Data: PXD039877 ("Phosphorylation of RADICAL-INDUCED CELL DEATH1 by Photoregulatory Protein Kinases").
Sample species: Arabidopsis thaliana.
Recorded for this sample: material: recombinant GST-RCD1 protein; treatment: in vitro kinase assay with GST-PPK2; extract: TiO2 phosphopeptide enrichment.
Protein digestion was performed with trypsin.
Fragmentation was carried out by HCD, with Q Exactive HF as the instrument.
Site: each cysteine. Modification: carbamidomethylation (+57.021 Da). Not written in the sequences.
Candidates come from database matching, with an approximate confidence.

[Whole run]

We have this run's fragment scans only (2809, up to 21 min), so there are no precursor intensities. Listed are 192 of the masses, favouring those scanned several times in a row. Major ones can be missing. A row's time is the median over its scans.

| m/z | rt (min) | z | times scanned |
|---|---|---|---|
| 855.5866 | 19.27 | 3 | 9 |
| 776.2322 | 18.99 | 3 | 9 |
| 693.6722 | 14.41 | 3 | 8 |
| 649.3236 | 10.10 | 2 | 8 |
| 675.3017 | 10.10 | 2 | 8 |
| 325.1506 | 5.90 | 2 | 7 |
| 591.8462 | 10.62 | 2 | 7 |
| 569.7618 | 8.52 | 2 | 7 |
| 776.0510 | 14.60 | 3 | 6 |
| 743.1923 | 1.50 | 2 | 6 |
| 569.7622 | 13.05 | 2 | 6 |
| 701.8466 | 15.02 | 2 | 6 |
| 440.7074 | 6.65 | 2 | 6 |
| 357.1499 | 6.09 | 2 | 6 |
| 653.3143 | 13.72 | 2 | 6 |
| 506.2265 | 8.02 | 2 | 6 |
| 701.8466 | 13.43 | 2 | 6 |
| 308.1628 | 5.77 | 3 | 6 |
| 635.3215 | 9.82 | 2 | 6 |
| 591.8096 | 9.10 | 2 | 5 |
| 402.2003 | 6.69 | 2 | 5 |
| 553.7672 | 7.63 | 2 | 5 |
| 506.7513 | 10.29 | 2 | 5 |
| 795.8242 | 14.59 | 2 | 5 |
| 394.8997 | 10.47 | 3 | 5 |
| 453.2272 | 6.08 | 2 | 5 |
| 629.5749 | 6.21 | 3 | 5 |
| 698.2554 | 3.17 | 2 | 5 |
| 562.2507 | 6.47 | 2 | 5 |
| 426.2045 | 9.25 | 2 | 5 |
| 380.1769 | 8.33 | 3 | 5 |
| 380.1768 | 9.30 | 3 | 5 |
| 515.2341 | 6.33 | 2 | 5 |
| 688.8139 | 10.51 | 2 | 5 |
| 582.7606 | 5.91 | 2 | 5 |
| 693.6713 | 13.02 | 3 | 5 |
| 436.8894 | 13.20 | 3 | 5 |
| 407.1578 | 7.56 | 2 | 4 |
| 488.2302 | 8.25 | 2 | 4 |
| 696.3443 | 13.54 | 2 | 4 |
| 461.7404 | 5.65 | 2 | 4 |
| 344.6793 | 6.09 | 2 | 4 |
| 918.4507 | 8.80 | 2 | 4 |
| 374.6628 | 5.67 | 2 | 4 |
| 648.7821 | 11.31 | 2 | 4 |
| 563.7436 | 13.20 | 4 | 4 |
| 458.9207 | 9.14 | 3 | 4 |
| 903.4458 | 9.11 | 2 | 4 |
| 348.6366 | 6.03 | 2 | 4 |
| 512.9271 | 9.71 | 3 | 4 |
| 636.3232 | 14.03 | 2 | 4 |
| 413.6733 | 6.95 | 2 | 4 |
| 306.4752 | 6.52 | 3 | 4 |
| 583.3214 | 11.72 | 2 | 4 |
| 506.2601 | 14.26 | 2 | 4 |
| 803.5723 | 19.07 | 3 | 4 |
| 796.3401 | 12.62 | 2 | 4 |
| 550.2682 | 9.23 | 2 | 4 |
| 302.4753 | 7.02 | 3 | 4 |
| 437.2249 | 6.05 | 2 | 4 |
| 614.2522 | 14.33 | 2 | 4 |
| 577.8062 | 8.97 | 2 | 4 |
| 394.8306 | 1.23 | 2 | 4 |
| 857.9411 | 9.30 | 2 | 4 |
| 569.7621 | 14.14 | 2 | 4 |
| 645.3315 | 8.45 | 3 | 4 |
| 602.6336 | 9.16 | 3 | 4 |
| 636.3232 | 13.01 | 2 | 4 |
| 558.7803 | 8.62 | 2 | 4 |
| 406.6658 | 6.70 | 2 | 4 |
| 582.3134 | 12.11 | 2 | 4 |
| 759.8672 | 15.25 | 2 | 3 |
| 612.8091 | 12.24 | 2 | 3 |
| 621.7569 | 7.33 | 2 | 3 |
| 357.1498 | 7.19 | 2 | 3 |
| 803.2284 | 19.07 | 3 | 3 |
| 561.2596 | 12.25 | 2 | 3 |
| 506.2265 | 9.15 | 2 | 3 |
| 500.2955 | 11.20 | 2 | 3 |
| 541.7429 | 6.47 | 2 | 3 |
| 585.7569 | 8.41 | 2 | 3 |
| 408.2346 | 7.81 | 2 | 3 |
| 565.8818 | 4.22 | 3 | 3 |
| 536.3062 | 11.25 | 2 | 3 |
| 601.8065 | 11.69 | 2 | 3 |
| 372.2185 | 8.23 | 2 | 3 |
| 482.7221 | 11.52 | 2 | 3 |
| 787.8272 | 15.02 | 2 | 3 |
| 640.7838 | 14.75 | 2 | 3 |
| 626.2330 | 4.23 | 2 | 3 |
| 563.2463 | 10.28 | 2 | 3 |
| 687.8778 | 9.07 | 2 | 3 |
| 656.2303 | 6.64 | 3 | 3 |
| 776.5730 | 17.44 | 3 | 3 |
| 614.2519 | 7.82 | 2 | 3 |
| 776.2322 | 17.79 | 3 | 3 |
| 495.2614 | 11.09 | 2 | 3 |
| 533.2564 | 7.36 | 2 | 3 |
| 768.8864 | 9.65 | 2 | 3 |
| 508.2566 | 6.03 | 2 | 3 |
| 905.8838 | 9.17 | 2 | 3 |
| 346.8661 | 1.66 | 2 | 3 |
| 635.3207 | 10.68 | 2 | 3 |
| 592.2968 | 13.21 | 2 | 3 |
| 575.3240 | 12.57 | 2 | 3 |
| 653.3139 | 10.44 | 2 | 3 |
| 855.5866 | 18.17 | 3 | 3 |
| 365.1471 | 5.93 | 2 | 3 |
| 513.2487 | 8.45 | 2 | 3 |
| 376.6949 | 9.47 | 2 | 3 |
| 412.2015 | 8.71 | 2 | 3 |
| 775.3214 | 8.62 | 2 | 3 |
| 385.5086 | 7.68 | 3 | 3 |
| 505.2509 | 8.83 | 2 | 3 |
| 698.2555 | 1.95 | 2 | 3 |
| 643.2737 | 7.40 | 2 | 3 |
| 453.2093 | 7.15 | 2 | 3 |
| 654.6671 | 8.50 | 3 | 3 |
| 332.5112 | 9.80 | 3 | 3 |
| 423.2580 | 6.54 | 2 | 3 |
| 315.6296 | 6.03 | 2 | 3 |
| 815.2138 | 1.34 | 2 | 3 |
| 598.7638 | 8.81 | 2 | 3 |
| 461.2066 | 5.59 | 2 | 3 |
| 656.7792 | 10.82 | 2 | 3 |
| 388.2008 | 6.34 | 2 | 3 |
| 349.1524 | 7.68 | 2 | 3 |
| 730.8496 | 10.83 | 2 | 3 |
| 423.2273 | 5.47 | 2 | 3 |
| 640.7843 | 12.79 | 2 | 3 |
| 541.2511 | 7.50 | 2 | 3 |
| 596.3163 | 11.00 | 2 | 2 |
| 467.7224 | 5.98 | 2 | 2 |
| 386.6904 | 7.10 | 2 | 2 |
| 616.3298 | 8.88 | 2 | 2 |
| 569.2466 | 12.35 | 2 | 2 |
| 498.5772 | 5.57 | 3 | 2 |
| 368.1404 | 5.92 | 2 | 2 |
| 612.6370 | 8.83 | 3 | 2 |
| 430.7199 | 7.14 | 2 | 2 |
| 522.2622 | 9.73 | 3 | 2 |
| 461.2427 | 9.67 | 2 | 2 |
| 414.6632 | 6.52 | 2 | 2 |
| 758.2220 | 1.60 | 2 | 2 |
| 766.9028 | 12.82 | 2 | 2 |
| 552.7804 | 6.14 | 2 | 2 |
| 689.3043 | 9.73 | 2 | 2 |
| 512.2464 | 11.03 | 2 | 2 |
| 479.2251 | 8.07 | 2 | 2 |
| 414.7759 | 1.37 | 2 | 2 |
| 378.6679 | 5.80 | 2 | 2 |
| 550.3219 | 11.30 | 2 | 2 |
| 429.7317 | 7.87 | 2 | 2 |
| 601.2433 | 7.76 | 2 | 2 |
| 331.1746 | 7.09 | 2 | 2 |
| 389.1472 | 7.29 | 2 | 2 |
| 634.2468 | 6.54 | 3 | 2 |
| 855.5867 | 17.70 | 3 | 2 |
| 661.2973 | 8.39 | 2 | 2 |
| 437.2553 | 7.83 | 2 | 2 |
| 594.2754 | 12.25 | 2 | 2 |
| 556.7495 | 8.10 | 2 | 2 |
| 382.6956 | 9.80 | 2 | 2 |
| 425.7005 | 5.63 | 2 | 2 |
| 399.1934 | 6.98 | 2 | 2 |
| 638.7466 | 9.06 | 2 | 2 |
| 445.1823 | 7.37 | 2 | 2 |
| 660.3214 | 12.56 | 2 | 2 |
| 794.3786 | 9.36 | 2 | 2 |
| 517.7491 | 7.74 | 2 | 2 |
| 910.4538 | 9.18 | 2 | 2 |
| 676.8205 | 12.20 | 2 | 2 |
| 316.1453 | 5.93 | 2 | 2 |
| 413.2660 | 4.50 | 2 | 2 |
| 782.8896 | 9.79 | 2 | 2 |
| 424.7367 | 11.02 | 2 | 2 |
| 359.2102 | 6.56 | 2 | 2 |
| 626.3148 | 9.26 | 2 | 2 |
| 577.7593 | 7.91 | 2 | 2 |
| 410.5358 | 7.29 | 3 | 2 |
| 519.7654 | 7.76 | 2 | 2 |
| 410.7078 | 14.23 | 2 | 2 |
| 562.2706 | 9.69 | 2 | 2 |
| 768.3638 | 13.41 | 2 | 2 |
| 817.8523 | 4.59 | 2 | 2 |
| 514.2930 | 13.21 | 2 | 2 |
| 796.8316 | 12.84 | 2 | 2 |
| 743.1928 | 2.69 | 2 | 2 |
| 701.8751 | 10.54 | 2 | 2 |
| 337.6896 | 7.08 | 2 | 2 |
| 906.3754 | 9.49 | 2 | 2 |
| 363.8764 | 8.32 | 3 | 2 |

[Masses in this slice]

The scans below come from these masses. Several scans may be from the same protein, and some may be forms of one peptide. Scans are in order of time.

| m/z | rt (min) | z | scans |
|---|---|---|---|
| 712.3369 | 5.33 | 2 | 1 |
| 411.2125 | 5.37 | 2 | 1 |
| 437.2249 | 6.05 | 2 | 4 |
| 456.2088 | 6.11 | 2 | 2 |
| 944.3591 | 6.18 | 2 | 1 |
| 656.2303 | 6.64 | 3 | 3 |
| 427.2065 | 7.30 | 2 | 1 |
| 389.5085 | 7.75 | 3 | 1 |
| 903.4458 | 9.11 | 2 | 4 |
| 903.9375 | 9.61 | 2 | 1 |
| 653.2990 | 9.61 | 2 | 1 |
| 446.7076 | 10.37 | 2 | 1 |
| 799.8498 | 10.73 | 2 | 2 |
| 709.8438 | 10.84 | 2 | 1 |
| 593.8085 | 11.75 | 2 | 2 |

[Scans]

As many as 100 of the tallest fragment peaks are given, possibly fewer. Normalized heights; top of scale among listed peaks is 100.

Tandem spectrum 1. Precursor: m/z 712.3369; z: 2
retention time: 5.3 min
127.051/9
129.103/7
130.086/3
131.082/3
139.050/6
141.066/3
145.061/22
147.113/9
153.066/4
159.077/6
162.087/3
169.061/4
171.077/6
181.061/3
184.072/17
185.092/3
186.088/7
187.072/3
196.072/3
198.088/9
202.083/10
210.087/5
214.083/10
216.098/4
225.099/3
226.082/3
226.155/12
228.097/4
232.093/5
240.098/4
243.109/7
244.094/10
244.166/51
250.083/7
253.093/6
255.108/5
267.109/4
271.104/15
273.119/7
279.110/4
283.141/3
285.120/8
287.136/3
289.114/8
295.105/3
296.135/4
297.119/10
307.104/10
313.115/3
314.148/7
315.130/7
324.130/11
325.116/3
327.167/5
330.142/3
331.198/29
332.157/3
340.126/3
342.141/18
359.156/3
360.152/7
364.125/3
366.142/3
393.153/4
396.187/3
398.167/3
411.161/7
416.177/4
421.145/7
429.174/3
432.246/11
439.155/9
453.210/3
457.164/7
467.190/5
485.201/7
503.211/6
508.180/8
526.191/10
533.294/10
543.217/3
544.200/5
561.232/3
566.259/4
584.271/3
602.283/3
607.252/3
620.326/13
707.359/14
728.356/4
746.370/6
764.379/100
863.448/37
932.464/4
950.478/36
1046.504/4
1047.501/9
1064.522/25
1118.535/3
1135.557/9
Proposed peptide: GSGSANSVGSSTTSPK (prob. 75%)
Assignments:
- y1, 147.113
- y2, 244.166
- y3, 331.198
- y4, 432.246
- y5, 533.294
- y6, 620.326
- y7, 707.359
- y8, 764.379
- y9, 863.448
- y10, 950.478
- y11, 1064.522
- y12, 1135.557
- b2, 145.061
- b3, 202.083
- b4, 289.114
- b5, 360.152
- b7, 561.232
- y1-H2O, 129.103
- y1-NH3, 130.086
- y2-H2O, 226.155
- y8-H2O, 746.370
- y10-H2O, 932.464
- y11-H2O, 1046.504
- y11-NH3, 1047.501
- y12-NH3, 1118.535
- b2-H2O, 127.051
- b3-H2O, 184.072
- b4-H2O, 271.104
- b5-H2O, 342.141
- b6-NH3, 457.164
- b7-H2O, 543.217
- b7-NH3, 544.200
- a5, 332.157
- internal SA-CO, 131.082
- internal SA-H2O, 141.066
- internal SA, 159.077
- internal SP, 185.092
- internal AN, 186.088
- internal GSA-H2O, 198.088
- internal SGS-H2O, 214.083
- internal GSA, 216.098
- internal SGS, 232.093
- internal SAN-H2O, 255.108
- internal SAN, 273.119
- internal GSAN, 330.142

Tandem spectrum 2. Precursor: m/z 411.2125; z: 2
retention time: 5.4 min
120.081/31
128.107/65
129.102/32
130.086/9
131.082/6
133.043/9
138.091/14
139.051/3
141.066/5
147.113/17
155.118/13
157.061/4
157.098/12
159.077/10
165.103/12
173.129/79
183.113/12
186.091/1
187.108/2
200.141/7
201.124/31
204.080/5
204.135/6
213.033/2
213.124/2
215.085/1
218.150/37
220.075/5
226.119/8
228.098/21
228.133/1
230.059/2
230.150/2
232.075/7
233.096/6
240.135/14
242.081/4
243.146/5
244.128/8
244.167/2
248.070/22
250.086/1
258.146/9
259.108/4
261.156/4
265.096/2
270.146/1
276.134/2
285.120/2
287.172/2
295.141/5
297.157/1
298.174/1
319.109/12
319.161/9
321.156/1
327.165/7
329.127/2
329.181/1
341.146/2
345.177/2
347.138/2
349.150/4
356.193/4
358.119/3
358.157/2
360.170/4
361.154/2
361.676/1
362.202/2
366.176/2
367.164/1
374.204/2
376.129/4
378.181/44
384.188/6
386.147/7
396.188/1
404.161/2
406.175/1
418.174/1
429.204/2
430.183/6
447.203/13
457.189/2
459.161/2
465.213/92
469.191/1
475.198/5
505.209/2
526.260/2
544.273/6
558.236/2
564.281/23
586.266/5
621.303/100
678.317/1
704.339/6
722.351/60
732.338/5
Proposed peptide: VTGVSCAK (prob. 99%)
From: Inactive poly [ADP-ribose] polymerase RCD1 (RCD1, Q8RY59)
Assignments:
- y1, 147.113
- y2, 218.150
- y3, 378.181
- y4, 465.213
- y5, 564.281
- y6, 621.303
- y7, 722.351
- y7 2+, 361.676
- b2, 201.124
- b3, 258.146
- y1-H2O, 129.102
- y1-NH3, 130.086
- y2-H2O, 200.141
- y3-H2O, 360.170
- y3-NH3, 361.154
- y4-H2O, 447.203
- y7-H2O, 704.339
- b2-H2O, 183.113
- b3-H2O, 240.135
- b6-H2O, 586.266
- a2, 173.129
- a3, 230.150
- internal TG-CO, 131.082
- internal TG-H2O, 141.066
- internal GV, 157.098
- internal TG, 159.077
- internal VS, 187.108
- internal CA-CO, 204.080
- internal SC-CO, 220.075
- internal GVS-H2O, 226.119
- internal SC-H2O, 230.059
- internal CA, 232.075
- internal GVS, 244.128
- internal SC, 248.070
- internal SCA, 319.109
- internal VSC-H2O, 329.127
- internal TGVS, 345.177
- internal VSC, 347.138
- internal GVSC, 404.161
- internal VSCA, 418.174
- immonium C(cam), 133.043

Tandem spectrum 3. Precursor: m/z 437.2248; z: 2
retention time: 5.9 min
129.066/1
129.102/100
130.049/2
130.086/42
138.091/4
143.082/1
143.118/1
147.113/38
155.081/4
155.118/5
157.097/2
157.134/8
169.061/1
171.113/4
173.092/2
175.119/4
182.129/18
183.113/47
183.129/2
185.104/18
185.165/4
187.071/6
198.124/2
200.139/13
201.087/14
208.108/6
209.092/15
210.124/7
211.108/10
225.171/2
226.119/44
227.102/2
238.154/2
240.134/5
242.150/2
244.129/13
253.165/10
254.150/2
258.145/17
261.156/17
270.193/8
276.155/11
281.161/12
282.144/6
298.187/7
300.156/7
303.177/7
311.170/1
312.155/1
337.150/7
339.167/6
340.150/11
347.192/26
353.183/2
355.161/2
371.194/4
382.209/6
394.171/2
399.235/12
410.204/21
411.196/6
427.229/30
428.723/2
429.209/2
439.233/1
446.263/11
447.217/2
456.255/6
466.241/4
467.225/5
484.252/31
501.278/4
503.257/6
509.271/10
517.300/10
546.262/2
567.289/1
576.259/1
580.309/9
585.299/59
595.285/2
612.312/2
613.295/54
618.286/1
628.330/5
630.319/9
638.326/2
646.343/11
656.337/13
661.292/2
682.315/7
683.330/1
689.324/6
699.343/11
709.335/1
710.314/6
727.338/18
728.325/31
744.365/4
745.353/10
Proposed peptide: (+27.99)-RLEGENK (prob. 90%)
From: Inactive poly [ADP-ribose] polymerase RCD1 (RCD1, Q8RY59)
Assignments:
- y1, 147.113
- y2, 261.156
- y4, 447.217
- y5, 576.259
- b1, 185.104
- b2, 298.187
- b3, 427.229
- b4, 484.252
- b5, 613.295
- b6, 727.338
- y1-H2O, 129.102
- y1-NH3, 130.086
- y2-NH3, 244.129
- y4-H2O, 429.209
- b2-NH3, 281.161
- b3-NH3, 410.204
- b4-H2O, 466.241
- b4-NH3, 467.225
- b5-H2O, 595.285
- b6-NH3, 710.314
- a2, 270.193
- a3, 399.235
- a4, 456.255
- a5, 585.299
- a6, 699.343
- internal LEG-H2O, 282.144
- internal LEG, 300.156

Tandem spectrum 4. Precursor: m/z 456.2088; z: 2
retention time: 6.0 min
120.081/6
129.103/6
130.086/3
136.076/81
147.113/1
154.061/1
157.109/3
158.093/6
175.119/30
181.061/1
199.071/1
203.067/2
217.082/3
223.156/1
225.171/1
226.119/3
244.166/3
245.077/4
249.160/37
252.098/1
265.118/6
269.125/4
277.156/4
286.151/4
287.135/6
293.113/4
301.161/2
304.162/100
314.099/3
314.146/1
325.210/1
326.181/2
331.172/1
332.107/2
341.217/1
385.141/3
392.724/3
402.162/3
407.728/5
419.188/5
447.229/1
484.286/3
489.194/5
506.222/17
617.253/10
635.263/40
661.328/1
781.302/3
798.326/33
Proposed peptide: IYESDER (prob. 99%)
From: Inactive poly [ADP-ribose] polymerase RCD1 (RCD1, Q8RY59)
Assignments:
- y1, 175.119
- y2, 304.162
- y3, 419.188
- y4, 506.222
- y5, 635.263
- y6, 798.326
- b2, 277.156
- y1-H2O, 157.109
- y1-NH3, 158.093
- y2-H2O, 286.151
- y2-NH3, 287.135
- y3-NH3, 402.162
- y4-NH3, 489.194
- y5-H2O, 617.253
- y6-NH3, 781.302
- a2, 249.160
- internal ES-H2O, 199.071
- internal SD, 203.067
- internal ES, 217.082
- internal DE, 245.077
- internal YE-CO, 265.118
- internal YE, 293.113
- internal ESD-H2O, 314.099
- internal ESD, 332.107
- immonium Y, 136.076

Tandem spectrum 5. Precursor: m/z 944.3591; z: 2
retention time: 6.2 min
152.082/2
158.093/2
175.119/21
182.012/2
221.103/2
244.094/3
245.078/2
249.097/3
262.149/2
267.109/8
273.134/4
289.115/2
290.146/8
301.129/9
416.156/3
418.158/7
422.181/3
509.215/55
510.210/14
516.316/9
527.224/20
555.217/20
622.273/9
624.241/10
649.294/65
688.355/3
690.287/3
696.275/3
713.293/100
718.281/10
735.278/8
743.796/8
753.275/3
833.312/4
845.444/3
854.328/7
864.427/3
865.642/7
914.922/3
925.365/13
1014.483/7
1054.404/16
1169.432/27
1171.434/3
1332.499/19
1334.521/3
Proposed peptide: SSNEHYDEATEDSCSR as its M+1 isotope (prob. 99%)
From: Inactive poly [ADP-ribose] polymerase RCD1 (RCD1, Q8RY59)
Assignments:
- y1, 175.119
- y2, 262.149
- y3, 422.181
- y4, 509.215
- y5, 624.241
- y6, 753.275
- y7, 854.328
- y8, 925.365
- y9, 1054.404
- y10, 1169.432
- y11, 1332.499
- y12 2+, 735.278
- b3, 289.115
- b4, 418.158
- b5, 555.217
- b6, 718.281
- b7, 833.312
- y1-NH3, 158.093
- a5, 527.224
- a6, 690.287
- internal NE, 244.094
- internal DE, 245.078
- internal EH-H2O, 249.097
- internal EH, 267.109
- internal HY-CO, 273.134
- internal HY, 301.129
- internal HYD, 416.156

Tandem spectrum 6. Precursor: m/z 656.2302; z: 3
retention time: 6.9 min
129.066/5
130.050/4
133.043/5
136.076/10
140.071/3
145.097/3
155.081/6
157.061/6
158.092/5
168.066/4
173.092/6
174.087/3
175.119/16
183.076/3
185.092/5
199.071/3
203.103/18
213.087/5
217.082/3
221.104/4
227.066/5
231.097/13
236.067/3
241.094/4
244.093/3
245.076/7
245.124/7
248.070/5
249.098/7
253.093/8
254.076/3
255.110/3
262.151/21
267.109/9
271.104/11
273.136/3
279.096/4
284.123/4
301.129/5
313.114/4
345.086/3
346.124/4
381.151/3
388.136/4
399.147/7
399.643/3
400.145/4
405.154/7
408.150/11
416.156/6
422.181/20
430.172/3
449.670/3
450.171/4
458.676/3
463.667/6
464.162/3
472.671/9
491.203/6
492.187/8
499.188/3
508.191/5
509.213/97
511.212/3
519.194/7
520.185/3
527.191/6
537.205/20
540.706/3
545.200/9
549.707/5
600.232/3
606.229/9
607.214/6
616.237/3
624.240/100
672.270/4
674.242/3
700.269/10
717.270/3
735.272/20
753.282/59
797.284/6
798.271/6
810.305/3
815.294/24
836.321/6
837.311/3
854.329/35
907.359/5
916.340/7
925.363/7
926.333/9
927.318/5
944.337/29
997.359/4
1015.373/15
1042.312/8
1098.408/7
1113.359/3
Proposed peptide: S(+79.97)SNEHYDEATEDSCSR (prob. 50%); SS(+79.97)NEHYDEATEDSCSR (prob. 45%)
From: Inactive poly [ADP-ribose] polymerase RCD1 (RCD1, Q8RY59)
Assignments (first sequence):
- y1, 175.119
- y2, 262.151
- y3, 422.181
- y4, 509.213
- y4 2+, 255.110
- y5, 624.240
- y6, 753.282
- y7, 854.329
- y8, 925.363
- b8, 1042.312
- b9, 1113.359
- y1-NH3, 158.092
- y2-NH3, 245.124
- y3-NH3, 405.154
- y4-H2O, 491.203
- y4-NH3, 492.187
- y5-H2O, 606.229
- y5-NH3, 607.214
- y7-H2O, 836.321
- y7-NH3, 837.311
- y8-H2O, 907.359
- y9-NH3 2+, 519.194
- b2-H3PO4, 157.061
- b3-H3PO4, 271.104
- b4-H3PO4, 400.145
- b5-H3PO4, 537.205
- b6-H3PO4, 700.269
- b7-H3PO4, 815.294
- b7-H3PO4 2+, 408.150
- b8-H3PO4, 944.337
- b8-H3PO4 2+, 472.671
- b9-H3PO4, 1015.373
- b9-H3PO4 2+, 508.191
- internal AT-CO, 145.097
- internal AT-H2O, 155.081
- internal AT, 173.092
- internal TE-CO, 203.103
- internal TE-H2O, 213.087
- internal DE-CO, 217.082
- internal DE-H2O, 227.066
- internal TE, 231.097
- internal NE, 244.093
- internal DE, 245.076
- internal SC, 248.070
- internal EH-H2O, 249.098
- internal EH, 267.109
- internal HY-CO, 273.136
- internal YD, 279.096
- internal HY, 301.129
- internal TED, 346.124
- internal NEH, 381.151
- internal HYD, 416.156
- internal EHY, 430.172
- internal EHYD, 545.200
- immonium C(cam), 133.043
- immonium Y, 136.076

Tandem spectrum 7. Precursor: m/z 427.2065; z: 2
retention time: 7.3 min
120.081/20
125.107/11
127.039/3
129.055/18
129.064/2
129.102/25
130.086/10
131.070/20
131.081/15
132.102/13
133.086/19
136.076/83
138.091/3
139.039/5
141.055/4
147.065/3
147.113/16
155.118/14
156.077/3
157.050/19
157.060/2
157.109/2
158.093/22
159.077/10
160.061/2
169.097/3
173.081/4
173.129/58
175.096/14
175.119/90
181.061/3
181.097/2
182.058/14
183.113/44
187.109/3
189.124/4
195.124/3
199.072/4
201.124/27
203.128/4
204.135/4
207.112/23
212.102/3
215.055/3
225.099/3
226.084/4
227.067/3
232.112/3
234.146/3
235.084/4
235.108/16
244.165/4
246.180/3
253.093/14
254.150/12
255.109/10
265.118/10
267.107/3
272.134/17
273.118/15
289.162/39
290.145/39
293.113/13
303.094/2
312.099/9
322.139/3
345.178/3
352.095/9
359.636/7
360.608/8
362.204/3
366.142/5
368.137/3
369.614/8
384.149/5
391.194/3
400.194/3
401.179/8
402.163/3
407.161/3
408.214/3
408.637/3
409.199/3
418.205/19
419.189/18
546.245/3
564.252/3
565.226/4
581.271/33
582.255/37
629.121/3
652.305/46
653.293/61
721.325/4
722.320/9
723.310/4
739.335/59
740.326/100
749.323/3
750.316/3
Proposed peptide: LSAYEN(+0.98)R (prob. 95%)
From: Inactive poly [ADP-ribose] polymerase RCD1 (RCD1, Q8RY59)
Assignments:
- y1, 175.119
- y2, 290.145
- y3, 419.189
- y4, 582.255
- y5, 653.293
- y6, 740.326
- b2, 201.124
- y1-H2O, 157.109
- y1-NH3, 158.093
- y2-H2O, 272.134
- y2-NH3, 273.118
- y3-H2O, 401.179
- y3-NH3, 402.163
- y4-H2O, 564.252
- y4-NH3, 565.226
- y6-H2O, 722.320
- b2-H2O, 183.113
- b3-H2O, 254.150
- b5-H2O, 546.245
- a2, 173.129
- a3, 244.165
- prec-H2O 2+, 418.205
- internal SA-CO, 131.081
- internal SA, 159.077
- internal AY-CO, 207.112
- internal AY, 235.108
- internal YE-CO, 265.118
- internal YE, 293.113
- internal SAY, 322.139
- immonium Y, 136.076

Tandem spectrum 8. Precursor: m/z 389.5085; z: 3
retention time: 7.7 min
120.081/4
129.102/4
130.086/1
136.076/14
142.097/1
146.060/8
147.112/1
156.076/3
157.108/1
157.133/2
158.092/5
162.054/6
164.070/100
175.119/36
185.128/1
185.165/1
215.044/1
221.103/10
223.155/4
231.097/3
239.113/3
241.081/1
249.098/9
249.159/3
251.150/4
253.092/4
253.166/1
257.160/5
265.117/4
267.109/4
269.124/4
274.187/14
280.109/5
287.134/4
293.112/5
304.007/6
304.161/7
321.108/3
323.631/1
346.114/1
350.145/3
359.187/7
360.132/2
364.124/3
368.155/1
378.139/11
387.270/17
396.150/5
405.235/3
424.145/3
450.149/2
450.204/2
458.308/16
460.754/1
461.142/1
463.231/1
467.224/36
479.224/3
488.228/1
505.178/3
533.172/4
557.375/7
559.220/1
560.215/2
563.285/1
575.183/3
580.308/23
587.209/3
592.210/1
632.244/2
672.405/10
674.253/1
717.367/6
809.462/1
Proposed peptide: (+27.99)-YEEHLYER (prob. 90%)
From: Glutathione S-transferase class-mu 26 kDa isozyme (P08515, Schistosoma japonicum)
Assignments:
- y1, 175.119
- y2, 304.161
- y3, 467.224
- y4, 580.308
- y5, 717.367
- y5 2+, 359.187
- y7 2+, 488.228
- b2, 321.108
- b3, 450.149
- b4, 587.209
- y1-H2O, 157.108
- y1-NH3, 158.092
- y2-NH3, 287.134
- y4-NH3, 563.285
- y7-H2O 2+, 479.224
- a1, 164.070
- a2, 293.112
- internal HL-CO, 223.155
- internal EH-CO, 239.113
- internal EH-H2O, 249.098
- internal HL, 251.150
- internal EH, 267.109
- internal EEH-H2O, 378.139
- internal EEH, 396.150
- immonium Y, 136.076

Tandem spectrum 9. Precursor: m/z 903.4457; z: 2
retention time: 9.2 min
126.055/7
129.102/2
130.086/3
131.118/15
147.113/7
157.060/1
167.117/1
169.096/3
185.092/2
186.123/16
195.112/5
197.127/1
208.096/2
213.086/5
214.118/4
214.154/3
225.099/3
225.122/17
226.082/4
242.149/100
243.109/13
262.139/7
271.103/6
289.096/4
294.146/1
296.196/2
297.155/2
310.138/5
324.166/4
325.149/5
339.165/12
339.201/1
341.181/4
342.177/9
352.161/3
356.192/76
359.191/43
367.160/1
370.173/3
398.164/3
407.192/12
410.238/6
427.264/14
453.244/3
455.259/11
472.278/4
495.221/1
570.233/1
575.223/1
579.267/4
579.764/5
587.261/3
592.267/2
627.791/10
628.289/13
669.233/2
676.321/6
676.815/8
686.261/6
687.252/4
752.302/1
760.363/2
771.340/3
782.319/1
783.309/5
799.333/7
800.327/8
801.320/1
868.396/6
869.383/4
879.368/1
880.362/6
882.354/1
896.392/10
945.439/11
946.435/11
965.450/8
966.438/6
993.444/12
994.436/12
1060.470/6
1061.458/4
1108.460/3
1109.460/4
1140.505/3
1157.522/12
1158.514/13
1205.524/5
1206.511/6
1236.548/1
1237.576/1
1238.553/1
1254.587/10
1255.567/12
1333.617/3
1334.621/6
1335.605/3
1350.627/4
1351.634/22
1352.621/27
Proposed peptide: LQNVPPPN(+0.98)GQCQIPDK (prob. 85%); LQNVPPPNGQ(+0.98)CQIPDK (prob. 10%)
From: Inactive poly [ADP-ribose] polymerase RCD1 (RCD1, Q8RY59)
Assignments (first sequence):
- y1, 147.113
- y2, 262.139
- y3, 359.191
- y4, 472.278
- y6, 760.363
- y8, 945.439
- y9, 1060.470
- y10, 1157.522
- y10 2+, 579.267
- y11, 1254.587
- y11 2+, 627.791
- y12, 1351.634
- y12 2+, 676.321
- b2, 242.149
- b3, 356.192
- b4, 455.259
- b12, 1334.621
- y1-H2O, 129.102
- y1-NH3, 130.086
- y3-H2O, 341.181
- y10-NH3, 1140.505
- y12-H2O, 1333.617
- b2-NH3, 225.122
- b3-NH3, 339.165
- a2, 214.154
- a4, 427.264
- internal PP-CO, 167.117
- internal PN(+0.98)-CO, 185.092
- internal NV-CO, 186.123
- internal PP, 195.112
- internal VP, 197.127
- internal PN(+0.98), 213.086
- internal NV, 214.118
- internal QN, 243.109
- internal QC, 289.096
- internal PPN(+0.98), 310.138
- internal QIP, 339.201
- internal QNV, 342.177
- internal PPN(+0.98)G, 367.160
- internal PN(+0.98)GQ, 398.164
- internal PPPN(+0.98), 407.192
- internal PPN(+0.98)GQ, 495.221
- internal PPPN(+0.98)GQ, 592.267
- y10 2+ isotope, 579.764
- y11 2+ isotope, 628.289
- y8 isotope, 946.435

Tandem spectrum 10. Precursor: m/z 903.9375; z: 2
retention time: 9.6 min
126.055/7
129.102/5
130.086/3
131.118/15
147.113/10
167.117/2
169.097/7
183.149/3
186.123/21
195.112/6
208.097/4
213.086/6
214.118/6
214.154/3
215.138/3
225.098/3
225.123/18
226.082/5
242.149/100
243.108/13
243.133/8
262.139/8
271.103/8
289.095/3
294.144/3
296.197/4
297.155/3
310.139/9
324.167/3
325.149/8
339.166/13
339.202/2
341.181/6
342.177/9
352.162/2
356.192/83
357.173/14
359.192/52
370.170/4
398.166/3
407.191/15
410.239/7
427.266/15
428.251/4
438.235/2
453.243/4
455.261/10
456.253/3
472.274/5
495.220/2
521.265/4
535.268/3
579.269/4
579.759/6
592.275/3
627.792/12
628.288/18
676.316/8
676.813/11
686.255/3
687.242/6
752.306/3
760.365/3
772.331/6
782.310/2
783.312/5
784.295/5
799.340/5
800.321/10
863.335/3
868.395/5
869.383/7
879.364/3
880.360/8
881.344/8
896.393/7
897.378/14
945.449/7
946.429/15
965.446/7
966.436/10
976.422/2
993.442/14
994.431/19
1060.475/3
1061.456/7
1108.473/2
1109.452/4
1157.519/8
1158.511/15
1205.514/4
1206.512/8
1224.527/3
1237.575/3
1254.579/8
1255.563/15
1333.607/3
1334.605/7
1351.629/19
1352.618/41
Against scan 9, this peptide measures about 0.98 Da heavier. The peaks in common include scan 9's b2, b3, b4, y1, y2, y3, y4 and y6. Shifted by that mass, divided by the ion's charge: that scan's y8 to 946.429, y9 to 1061.456, y10 to 1158.511, y10 2+ to 579.759, y11 to 1255.563.
Proposed peptide: LQNVPPPN(+0.98)GQ(+0.98)CQIPDK (prob. 90%); LQNVPPPN(+0.98)GQCQ(+0.98)IPDK (prob. 5%)
From: Inactive poly [ADP-ribose] polymerase RCD1 (RCD1, Q8RY59)
Assignments (first sequence):
- y1, 147.113
- y2, 262.139
- y3, 359.192
- y4, 472.274
- y6, 760.365
- y8, 946.429
- y9, 1061.456
- y10, 1158.511
- y10 2+, 579.759
- y11, 1255.563
- y11 2+, 628.288
- y12, 1352.618
- y12 2+, 676.813
- b2, 242.149
- b3, 356.192
- b4, 455.261
- y1-H2O, 129.102
- y1-NH3, 130.086
- y3-H2O, 341.181
- y12-H2O, 1334.605
- b2-NH3, 225.123
- b3-NH3, 339.166
- b4-NH3, 438.235
- a2, 214.154
- a4, 427.266
- internal PP-CO, 167.117
- internal NV-CO, 186.123
- internal PP, 195.112
- internal PN(+0.98), 213.086
- internal NV, 214.118
- internal QN, 243.108
- internal CQ, 289.095
- internal PPN(+0.98), 310.139
- internal QIP, 339.202
- internal QNV, 342.177
- internal PPPN(+0.98), 407.191
- internal PN(+0.98)GQ(+0.98)CQ, 687.242

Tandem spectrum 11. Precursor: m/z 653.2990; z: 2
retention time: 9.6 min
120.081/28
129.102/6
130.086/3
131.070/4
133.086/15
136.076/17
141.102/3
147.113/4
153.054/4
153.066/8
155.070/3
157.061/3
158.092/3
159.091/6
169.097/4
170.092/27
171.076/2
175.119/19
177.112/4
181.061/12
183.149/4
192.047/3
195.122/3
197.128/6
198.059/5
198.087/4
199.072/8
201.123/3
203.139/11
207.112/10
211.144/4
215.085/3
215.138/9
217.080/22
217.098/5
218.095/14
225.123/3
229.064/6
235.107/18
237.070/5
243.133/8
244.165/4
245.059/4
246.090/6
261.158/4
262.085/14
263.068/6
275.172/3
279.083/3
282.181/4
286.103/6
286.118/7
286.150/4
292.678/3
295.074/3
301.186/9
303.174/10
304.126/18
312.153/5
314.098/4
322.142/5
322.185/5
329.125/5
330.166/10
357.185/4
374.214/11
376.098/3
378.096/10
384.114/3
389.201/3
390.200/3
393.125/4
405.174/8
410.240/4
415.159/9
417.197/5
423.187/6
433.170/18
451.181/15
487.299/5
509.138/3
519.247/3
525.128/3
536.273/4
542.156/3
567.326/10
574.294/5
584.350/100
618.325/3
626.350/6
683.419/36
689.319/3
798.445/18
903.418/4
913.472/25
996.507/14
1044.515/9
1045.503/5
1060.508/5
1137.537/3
Proposed peptide: NMM(+15.99)DDVPLAQR (prob. 60%); NM(+15.99)MDDVPLAQR (prob. 35%)
From: Inactive poly [ADP-ribose] polymerase RCD1 (RCD1, Q8RY59)
Assignments (first sequence):
- y1, 175.119
- y2, 303.174
- y3, 374.214
- y4, 487.299
- y5, 584.350
- y5 2+, 292.678
- y6, 683.419
- y7, 798.445
- y8, 913.472
- y9, 1060.508
- b2, 246.090
- b3, 393.125
- y1-NH3, 158.092
- y2-NH3, 286.150
- y3-NH3, 357.185
- y5-NH3, 567.326
- y9-CH4SO, 996.507
- b2-NH3, 229.064
- b3-CH4SO, 329.125
- b3-NH3, 376.098
- a2, 218.095
- internal PLA, 282.181
- internal DVP, 312.153
- internal M(+15.99)DD, 378.096
- internal PLAQ, 410.240
- internal MM(+15.99)DD, 509.138

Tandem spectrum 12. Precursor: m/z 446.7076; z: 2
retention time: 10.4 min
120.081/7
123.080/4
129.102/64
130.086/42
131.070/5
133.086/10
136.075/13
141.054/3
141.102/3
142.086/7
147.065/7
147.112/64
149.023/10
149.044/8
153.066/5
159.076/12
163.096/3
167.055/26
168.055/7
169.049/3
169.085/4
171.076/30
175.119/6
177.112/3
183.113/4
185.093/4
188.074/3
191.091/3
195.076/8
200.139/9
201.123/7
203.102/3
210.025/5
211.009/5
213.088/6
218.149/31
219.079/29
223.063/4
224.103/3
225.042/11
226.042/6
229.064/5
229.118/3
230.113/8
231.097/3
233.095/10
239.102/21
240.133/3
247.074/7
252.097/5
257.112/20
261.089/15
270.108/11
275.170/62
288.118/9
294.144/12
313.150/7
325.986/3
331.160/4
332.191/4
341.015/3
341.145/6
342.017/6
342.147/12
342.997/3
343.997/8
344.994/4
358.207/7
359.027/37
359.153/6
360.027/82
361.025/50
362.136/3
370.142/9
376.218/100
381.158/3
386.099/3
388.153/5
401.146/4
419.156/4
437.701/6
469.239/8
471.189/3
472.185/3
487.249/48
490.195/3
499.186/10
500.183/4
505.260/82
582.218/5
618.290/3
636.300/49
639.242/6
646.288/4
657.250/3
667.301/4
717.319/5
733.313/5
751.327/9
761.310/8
Proposed peptide: (+27.99)-LDMETGAK (prob. 90%)
From: Inactive poly [ADP-ribose] polymerase RCD1 (RCD1, Q8RY59)
Assignments:
- y1, 147.112
- y2, 218.149
- y3, 275.170
- y4, 376.218
- y5, 505.260
- y6, 636.300
- y7, 751.327
- b1, 142.086
- b2, 257.112
- b3, 388.153
- y1-H2O, 129.102
- y1-NH3, 130.086
- y2-H2O, 200.139
- y2-NH3, 201.123
- y4-H2O, 358.207
- y5-H2O, 487.249
- y6-H2O, 618.290
- y7-H2O, 733.313
- b2-H2O, 239.102
- b3-H2O, 370.142
- b4-H2O, 499.186
- b6-H2O, 657.250
- a2, 229.118
- prec-H2O 2+, 437.701
- internal TG, 159.076
- internal ET-CO, 203.102
- internal ET-H2O, 213.088
- internal DM-CO, 219.079
- internal TGA, 230.113
- internal ET, 231.097
- internal ME-CO, 233.095
- internal DM, 247.074
- internal ME, 261.089
- internal ETG-H2O, 270.108
- internal ETG, 288.118
- internal ETGA, 359.153
- internal MET, 362.136
- internal METG, 419.156

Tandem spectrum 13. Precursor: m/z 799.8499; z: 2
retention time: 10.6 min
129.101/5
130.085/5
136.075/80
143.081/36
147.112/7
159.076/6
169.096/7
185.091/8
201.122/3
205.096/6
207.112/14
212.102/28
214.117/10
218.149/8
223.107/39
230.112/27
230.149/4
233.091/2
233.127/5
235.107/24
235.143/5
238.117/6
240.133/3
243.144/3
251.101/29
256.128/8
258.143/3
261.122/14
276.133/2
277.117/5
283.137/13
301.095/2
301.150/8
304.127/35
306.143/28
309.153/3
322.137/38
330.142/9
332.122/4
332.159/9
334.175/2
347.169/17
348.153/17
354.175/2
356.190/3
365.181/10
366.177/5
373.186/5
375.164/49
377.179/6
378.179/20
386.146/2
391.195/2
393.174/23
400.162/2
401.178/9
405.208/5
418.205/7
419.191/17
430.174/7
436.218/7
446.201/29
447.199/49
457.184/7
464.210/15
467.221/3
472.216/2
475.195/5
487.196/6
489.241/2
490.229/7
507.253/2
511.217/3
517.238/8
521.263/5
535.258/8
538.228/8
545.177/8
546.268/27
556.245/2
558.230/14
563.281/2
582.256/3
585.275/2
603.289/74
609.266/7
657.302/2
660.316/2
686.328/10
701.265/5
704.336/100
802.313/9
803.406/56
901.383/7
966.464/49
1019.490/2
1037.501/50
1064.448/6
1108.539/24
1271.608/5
Compared with scan 2, this peptide measures about 777.27 Da heavier. Shared peaks include scan 2's y1, y2 and y3.
Proposed peptide: AASYAAYVTGVS(+79.97)CAK (prob. 99%)
From: Inactive poly [ADP-ribose] polymerase RCD1 (RCD1, Q8RY59)
Assignments:
- y1, 147.112
- y2, 218.149
- y3, 378.179
- y4, 545.177
- y6, 701.265
- y7, 802.313
- y8, 901.383
- y9, 1064.448
- b2, 143.081
- b3, 230.112
- b4, 393.174
- b5, 464.210
- y1-H2O, 129.101
- y1-NH3, 130.085
- y2-NH3, 201.122
- y4-H3PO4, 447.199
- y5-H3PO4, 546.268
- y6-H3PO4, 603.289
- y7-H3PO4, 704.336
- y8-H3PO4, 803.406
- y9-H3PO4, 966.464
- y10-H3PO4, 1037.501
- y11-H3PO4, 1108.539
- y12-H3PO4, 1271.608
- b3-H2O, 212.102
- b4-H2O, 375.164
- b5-H2O, 446.201
- b6-H2O, 517.238
- a4, 365.181
- a5, 436.218
- internal AS, 159.076
- internal YA-CO, 207.112
- internal SY-CO, 223.107
- internal SY-H2O, 233.091
- internal YA, 235.107
- internal VTG-H2O, 240.133
- internal SY, 251.101
- internal VTG, 258.143
- internal ASY-H2O, 304.127
- internal YAA, 306.143
- internal ASY, 322.137
- internal AYV, 334.175
- immonium Y, 136.075

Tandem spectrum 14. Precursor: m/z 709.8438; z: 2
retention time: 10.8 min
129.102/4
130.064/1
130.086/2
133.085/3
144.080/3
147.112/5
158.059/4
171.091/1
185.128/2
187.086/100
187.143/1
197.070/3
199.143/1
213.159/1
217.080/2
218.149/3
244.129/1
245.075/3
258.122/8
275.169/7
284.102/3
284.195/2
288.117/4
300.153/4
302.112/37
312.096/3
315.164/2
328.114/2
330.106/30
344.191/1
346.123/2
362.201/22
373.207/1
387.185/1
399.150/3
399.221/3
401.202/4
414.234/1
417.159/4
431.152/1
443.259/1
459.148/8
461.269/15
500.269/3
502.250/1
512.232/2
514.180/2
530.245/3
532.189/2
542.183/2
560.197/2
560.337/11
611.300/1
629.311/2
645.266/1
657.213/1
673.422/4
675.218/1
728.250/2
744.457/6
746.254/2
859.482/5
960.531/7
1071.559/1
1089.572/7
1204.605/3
Proposed peptide: (+27.99)-WDETDAIVVSGAK (prob. 90%)
From: Inactive poly [ADP-ribose] polymerase RCD1 (RCD1, Q8RY59)
Assignments:
- y1, 147.112
- y2, 218.149
- y3, 275.169
- y4, 362.201
- y5, 461.269
- y6, 560.337
- y7, 673.422
- y8, 744.457
- y9, 859.482
- y10, 960.531
- y11, 1089.572
- y12, 1204.605
- b2, 330.106
- b3, 459.148
- b4, 560.197
- b5, 675.218
- b6, 746.254
- y1-H2O, 129.102
- y1-NH3, 130.086
- y4-H2O, 344.191
- y5-H2O, 443.259
- y11-H2O, 1071.559
- b2-H2O, 312.096
- b4-H2O, 542.183
- b5-H2O, 657.213
- b6-H2O, 728.250
- a1, 187.086
- a2, 302.112
- a3, 431.152
- internal AI, 185.128
- internal VV, 199.143
- internal IV, 213.159
- internal TD, 217.080
- internal VSG, 244.129
- internal DE, 245.075
- internal AIV, 284.195
- internal TDA, 288.117
- internal DAI, 300.153
- internal VSGA, 315.164
- internal DET-H2O, 328.114
- internal DET, 346.123
- internal DAIV, 399.221
- internal TDAI, 401.202
- internal ETDA, 417.159

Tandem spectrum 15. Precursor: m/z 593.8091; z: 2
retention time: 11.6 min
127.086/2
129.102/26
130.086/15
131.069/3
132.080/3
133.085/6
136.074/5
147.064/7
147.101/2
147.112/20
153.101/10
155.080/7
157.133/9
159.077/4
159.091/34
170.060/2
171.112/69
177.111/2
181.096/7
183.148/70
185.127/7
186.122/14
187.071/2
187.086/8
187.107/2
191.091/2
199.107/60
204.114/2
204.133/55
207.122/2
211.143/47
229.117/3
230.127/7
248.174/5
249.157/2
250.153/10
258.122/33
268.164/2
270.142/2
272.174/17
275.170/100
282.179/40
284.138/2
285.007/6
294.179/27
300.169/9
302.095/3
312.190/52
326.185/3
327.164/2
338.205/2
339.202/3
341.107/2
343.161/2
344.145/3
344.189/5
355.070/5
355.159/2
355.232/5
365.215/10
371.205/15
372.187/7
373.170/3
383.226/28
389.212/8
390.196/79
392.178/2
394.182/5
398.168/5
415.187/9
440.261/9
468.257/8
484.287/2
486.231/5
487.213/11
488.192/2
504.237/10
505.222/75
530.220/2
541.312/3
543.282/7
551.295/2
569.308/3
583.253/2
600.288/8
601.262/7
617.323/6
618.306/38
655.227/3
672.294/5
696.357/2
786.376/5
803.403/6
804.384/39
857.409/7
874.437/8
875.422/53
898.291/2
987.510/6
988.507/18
Proposed peptide: TPLAWIDN(+0.98)AGK (prob. 99%)
From: Inactive poly [ADP-ribose] polymerase RCD1 (RCD1, Q8RY59)
Assignments:
- y1, 147.112
- y2, 204.133
- y3, 275.170
- y4, 390.196
- y5, 505.222
- y6, 618.306
- y7, 804.384
- y8, 875.422
- y9, 988.507
- y10 2+, 543.282
- b2, 199.107
- b3, 312.190
- b4, 383.226
- b5, 569.308
- y1-H2O, 129.102
- y1-NH3, 130.086
- y2-H2O, 186.122
- y2-NH3, 187.107
- y4-H2O, 372.187
- y4-NH3, 373.170
- y5-H2O, 487.213
- y5-NH3, 488.192
- y7-H2O, 786.376
- y7-NH3 2+, 394.182
- y8-H2O, 857.409
- b2-H2O, 181.096
- b3-H2O, 294.179
- b4-H2O, 365.215
- b5-H2O, 551.295
- a2, 171.112
- a4, 355.232
- a5, 541.312
- internal LA-CO, 157.133
- internal N(+0.98)A-CO, 159.077
- internal PL-CO, 183.148
- internal LA, 185.127
- internal N(+0.98)A, 187.071
- internal PL, 211.143
- internal ID, 229.117
- internal AW-CO, 230.127
- internal AW, 258.122
- internal WI-CO, 272.174
- internal PLA, 282.179
- internal WI, 300.169
- internal DN(+0.98)A, 302.095
- internal IDN(+0.98), 344.145
- internal LAW, 371.205
- internal PLAW, 468.257
- internal LAWI, 484.287
- internal AWID, 486.231
- internal WIDN(+0.98), 530.220
- immonium W, 159.091

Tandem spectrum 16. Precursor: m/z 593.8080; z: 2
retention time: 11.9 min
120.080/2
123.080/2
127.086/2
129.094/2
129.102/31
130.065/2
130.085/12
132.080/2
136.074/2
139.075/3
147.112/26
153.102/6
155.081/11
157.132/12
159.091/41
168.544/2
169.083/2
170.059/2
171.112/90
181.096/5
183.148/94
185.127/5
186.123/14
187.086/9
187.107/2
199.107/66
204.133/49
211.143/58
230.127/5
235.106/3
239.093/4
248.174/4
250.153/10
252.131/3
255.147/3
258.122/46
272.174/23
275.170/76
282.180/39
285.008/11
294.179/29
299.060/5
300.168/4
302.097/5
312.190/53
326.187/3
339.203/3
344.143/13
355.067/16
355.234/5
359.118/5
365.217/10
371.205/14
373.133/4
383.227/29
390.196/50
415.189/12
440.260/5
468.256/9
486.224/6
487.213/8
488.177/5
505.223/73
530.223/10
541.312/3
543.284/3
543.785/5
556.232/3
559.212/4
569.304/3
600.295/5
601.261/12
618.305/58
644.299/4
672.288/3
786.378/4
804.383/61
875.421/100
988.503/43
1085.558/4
Same precursor as scan 15 and at about the same time. Recurring here: that scan's y3, y4, y5, y6, y7, y8, y9 and y10 2+.
Proposed peptide: TPLAWIDN(+0.98)AGK (prob. 99%)
From: Inactive poly [ADP-ribose] polymerase RCD1 (RCD1, Q8RY59)
Assignments:
- y1, 147.112
- y2, 204.133
- y3, 275.170
- y4, 390.196
- y5, 505.223
- y6, 618.305
- y7, 804.383
- y8, 875.421
- y9, 988.503
- y10, 1085.558
- y10 2+, 543.284
- b2, 199.107
- b3, 312.190
- b4, 383.227
- b5, 569.304
- y1-H2O, 129.102
- y1-NH3, 130.085
- y2-H2O, 186.123
- y2-NH3, 187.107
- y5-H2O, 487.213
- y6-H2O, 600.295
- y7-H2O, 786.378
- b2-H2O, 181.096
- b3-H2O, 294.179
- b4-H2O, 365.217
- a2, 171.112
- a4, 355.234
- a5, 541.312
- internal LA-CO, 157.132
- internal PL-CO, 183.148
- internal LA, 185.127
- internal PL, 211.143
- internal AW-CO, 230.127
- internal AW, 258.122
- internal WI-CO, 272.174
- internal PLA, 282.180
- internal WI, 300.168
- internal DN(+0.98)A, 302.097
- internal IDN(+0.98), 344.143
- internal DN(+0.98)AG, 359.118
- internal LAW, 371.205
- internal PLAW, 468.256
- internal WIDN(+0.98), 530.223
- immonium W, 159.091

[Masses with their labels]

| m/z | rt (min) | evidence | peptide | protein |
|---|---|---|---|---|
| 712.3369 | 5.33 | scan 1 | GSGSANSVGSSTTSPK (uncertain) | - |
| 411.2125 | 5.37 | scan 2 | VTGVSCAK | RCD1 |
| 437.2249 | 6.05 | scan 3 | (+27.99)-RLEGENK | RCD1 |
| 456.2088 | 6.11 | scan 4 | IYESDER | RCD1 |
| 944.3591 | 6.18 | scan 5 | SSNEHYDEATEDSCSR as its M+1 isotope | RCD1 |
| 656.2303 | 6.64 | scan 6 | S(+79.97)SNEHYDEATEDSCSR (site uncertain) | RCD1 |
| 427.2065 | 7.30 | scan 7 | LSAYEN(+0.98)R | RCD1 |
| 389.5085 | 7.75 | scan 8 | (+27.99)-YEEHLYER | Glutathione S-transferase class-mu 26 kDa isozyme (P08515) |
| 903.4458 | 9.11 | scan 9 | LQNVPPPN(+0.98)GQCQIPDK (site uncertain) | RCD1 |
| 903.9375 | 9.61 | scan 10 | LQNVPPPN(+0.98)GQ(+0.98)CQIPDK (site uncertain) | RCD1 |
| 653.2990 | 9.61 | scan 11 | NMM(+15.99)DDVPLAQR (site uncertain) | RCD1 |
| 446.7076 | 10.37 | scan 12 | (+27.99)-LDMETGAK | RCD1 |
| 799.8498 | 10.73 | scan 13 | AASYAAYVTGVS(+79.97)CAK | RCD1 |
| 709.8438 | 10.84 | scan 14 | (+27.99)-WDETDAIVVSGAK | RCD1 |
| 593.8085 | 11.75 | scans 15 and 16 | TPLAWIDN(+0.98)AGK | RCD1 |

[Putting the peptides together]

- Scans 2, 3, 4, 5, 6, 7, 9, 10, 11, 12, 13, 14, 15 and 16: 11 peptides of Inactive poly [ADP-ribose] polymerase RCD1 (RCD1, Q8RY59). These scans cover residues 25-55, 58-71, 141-159, 165-171, 219-245 and 254-266 of its 589 residues.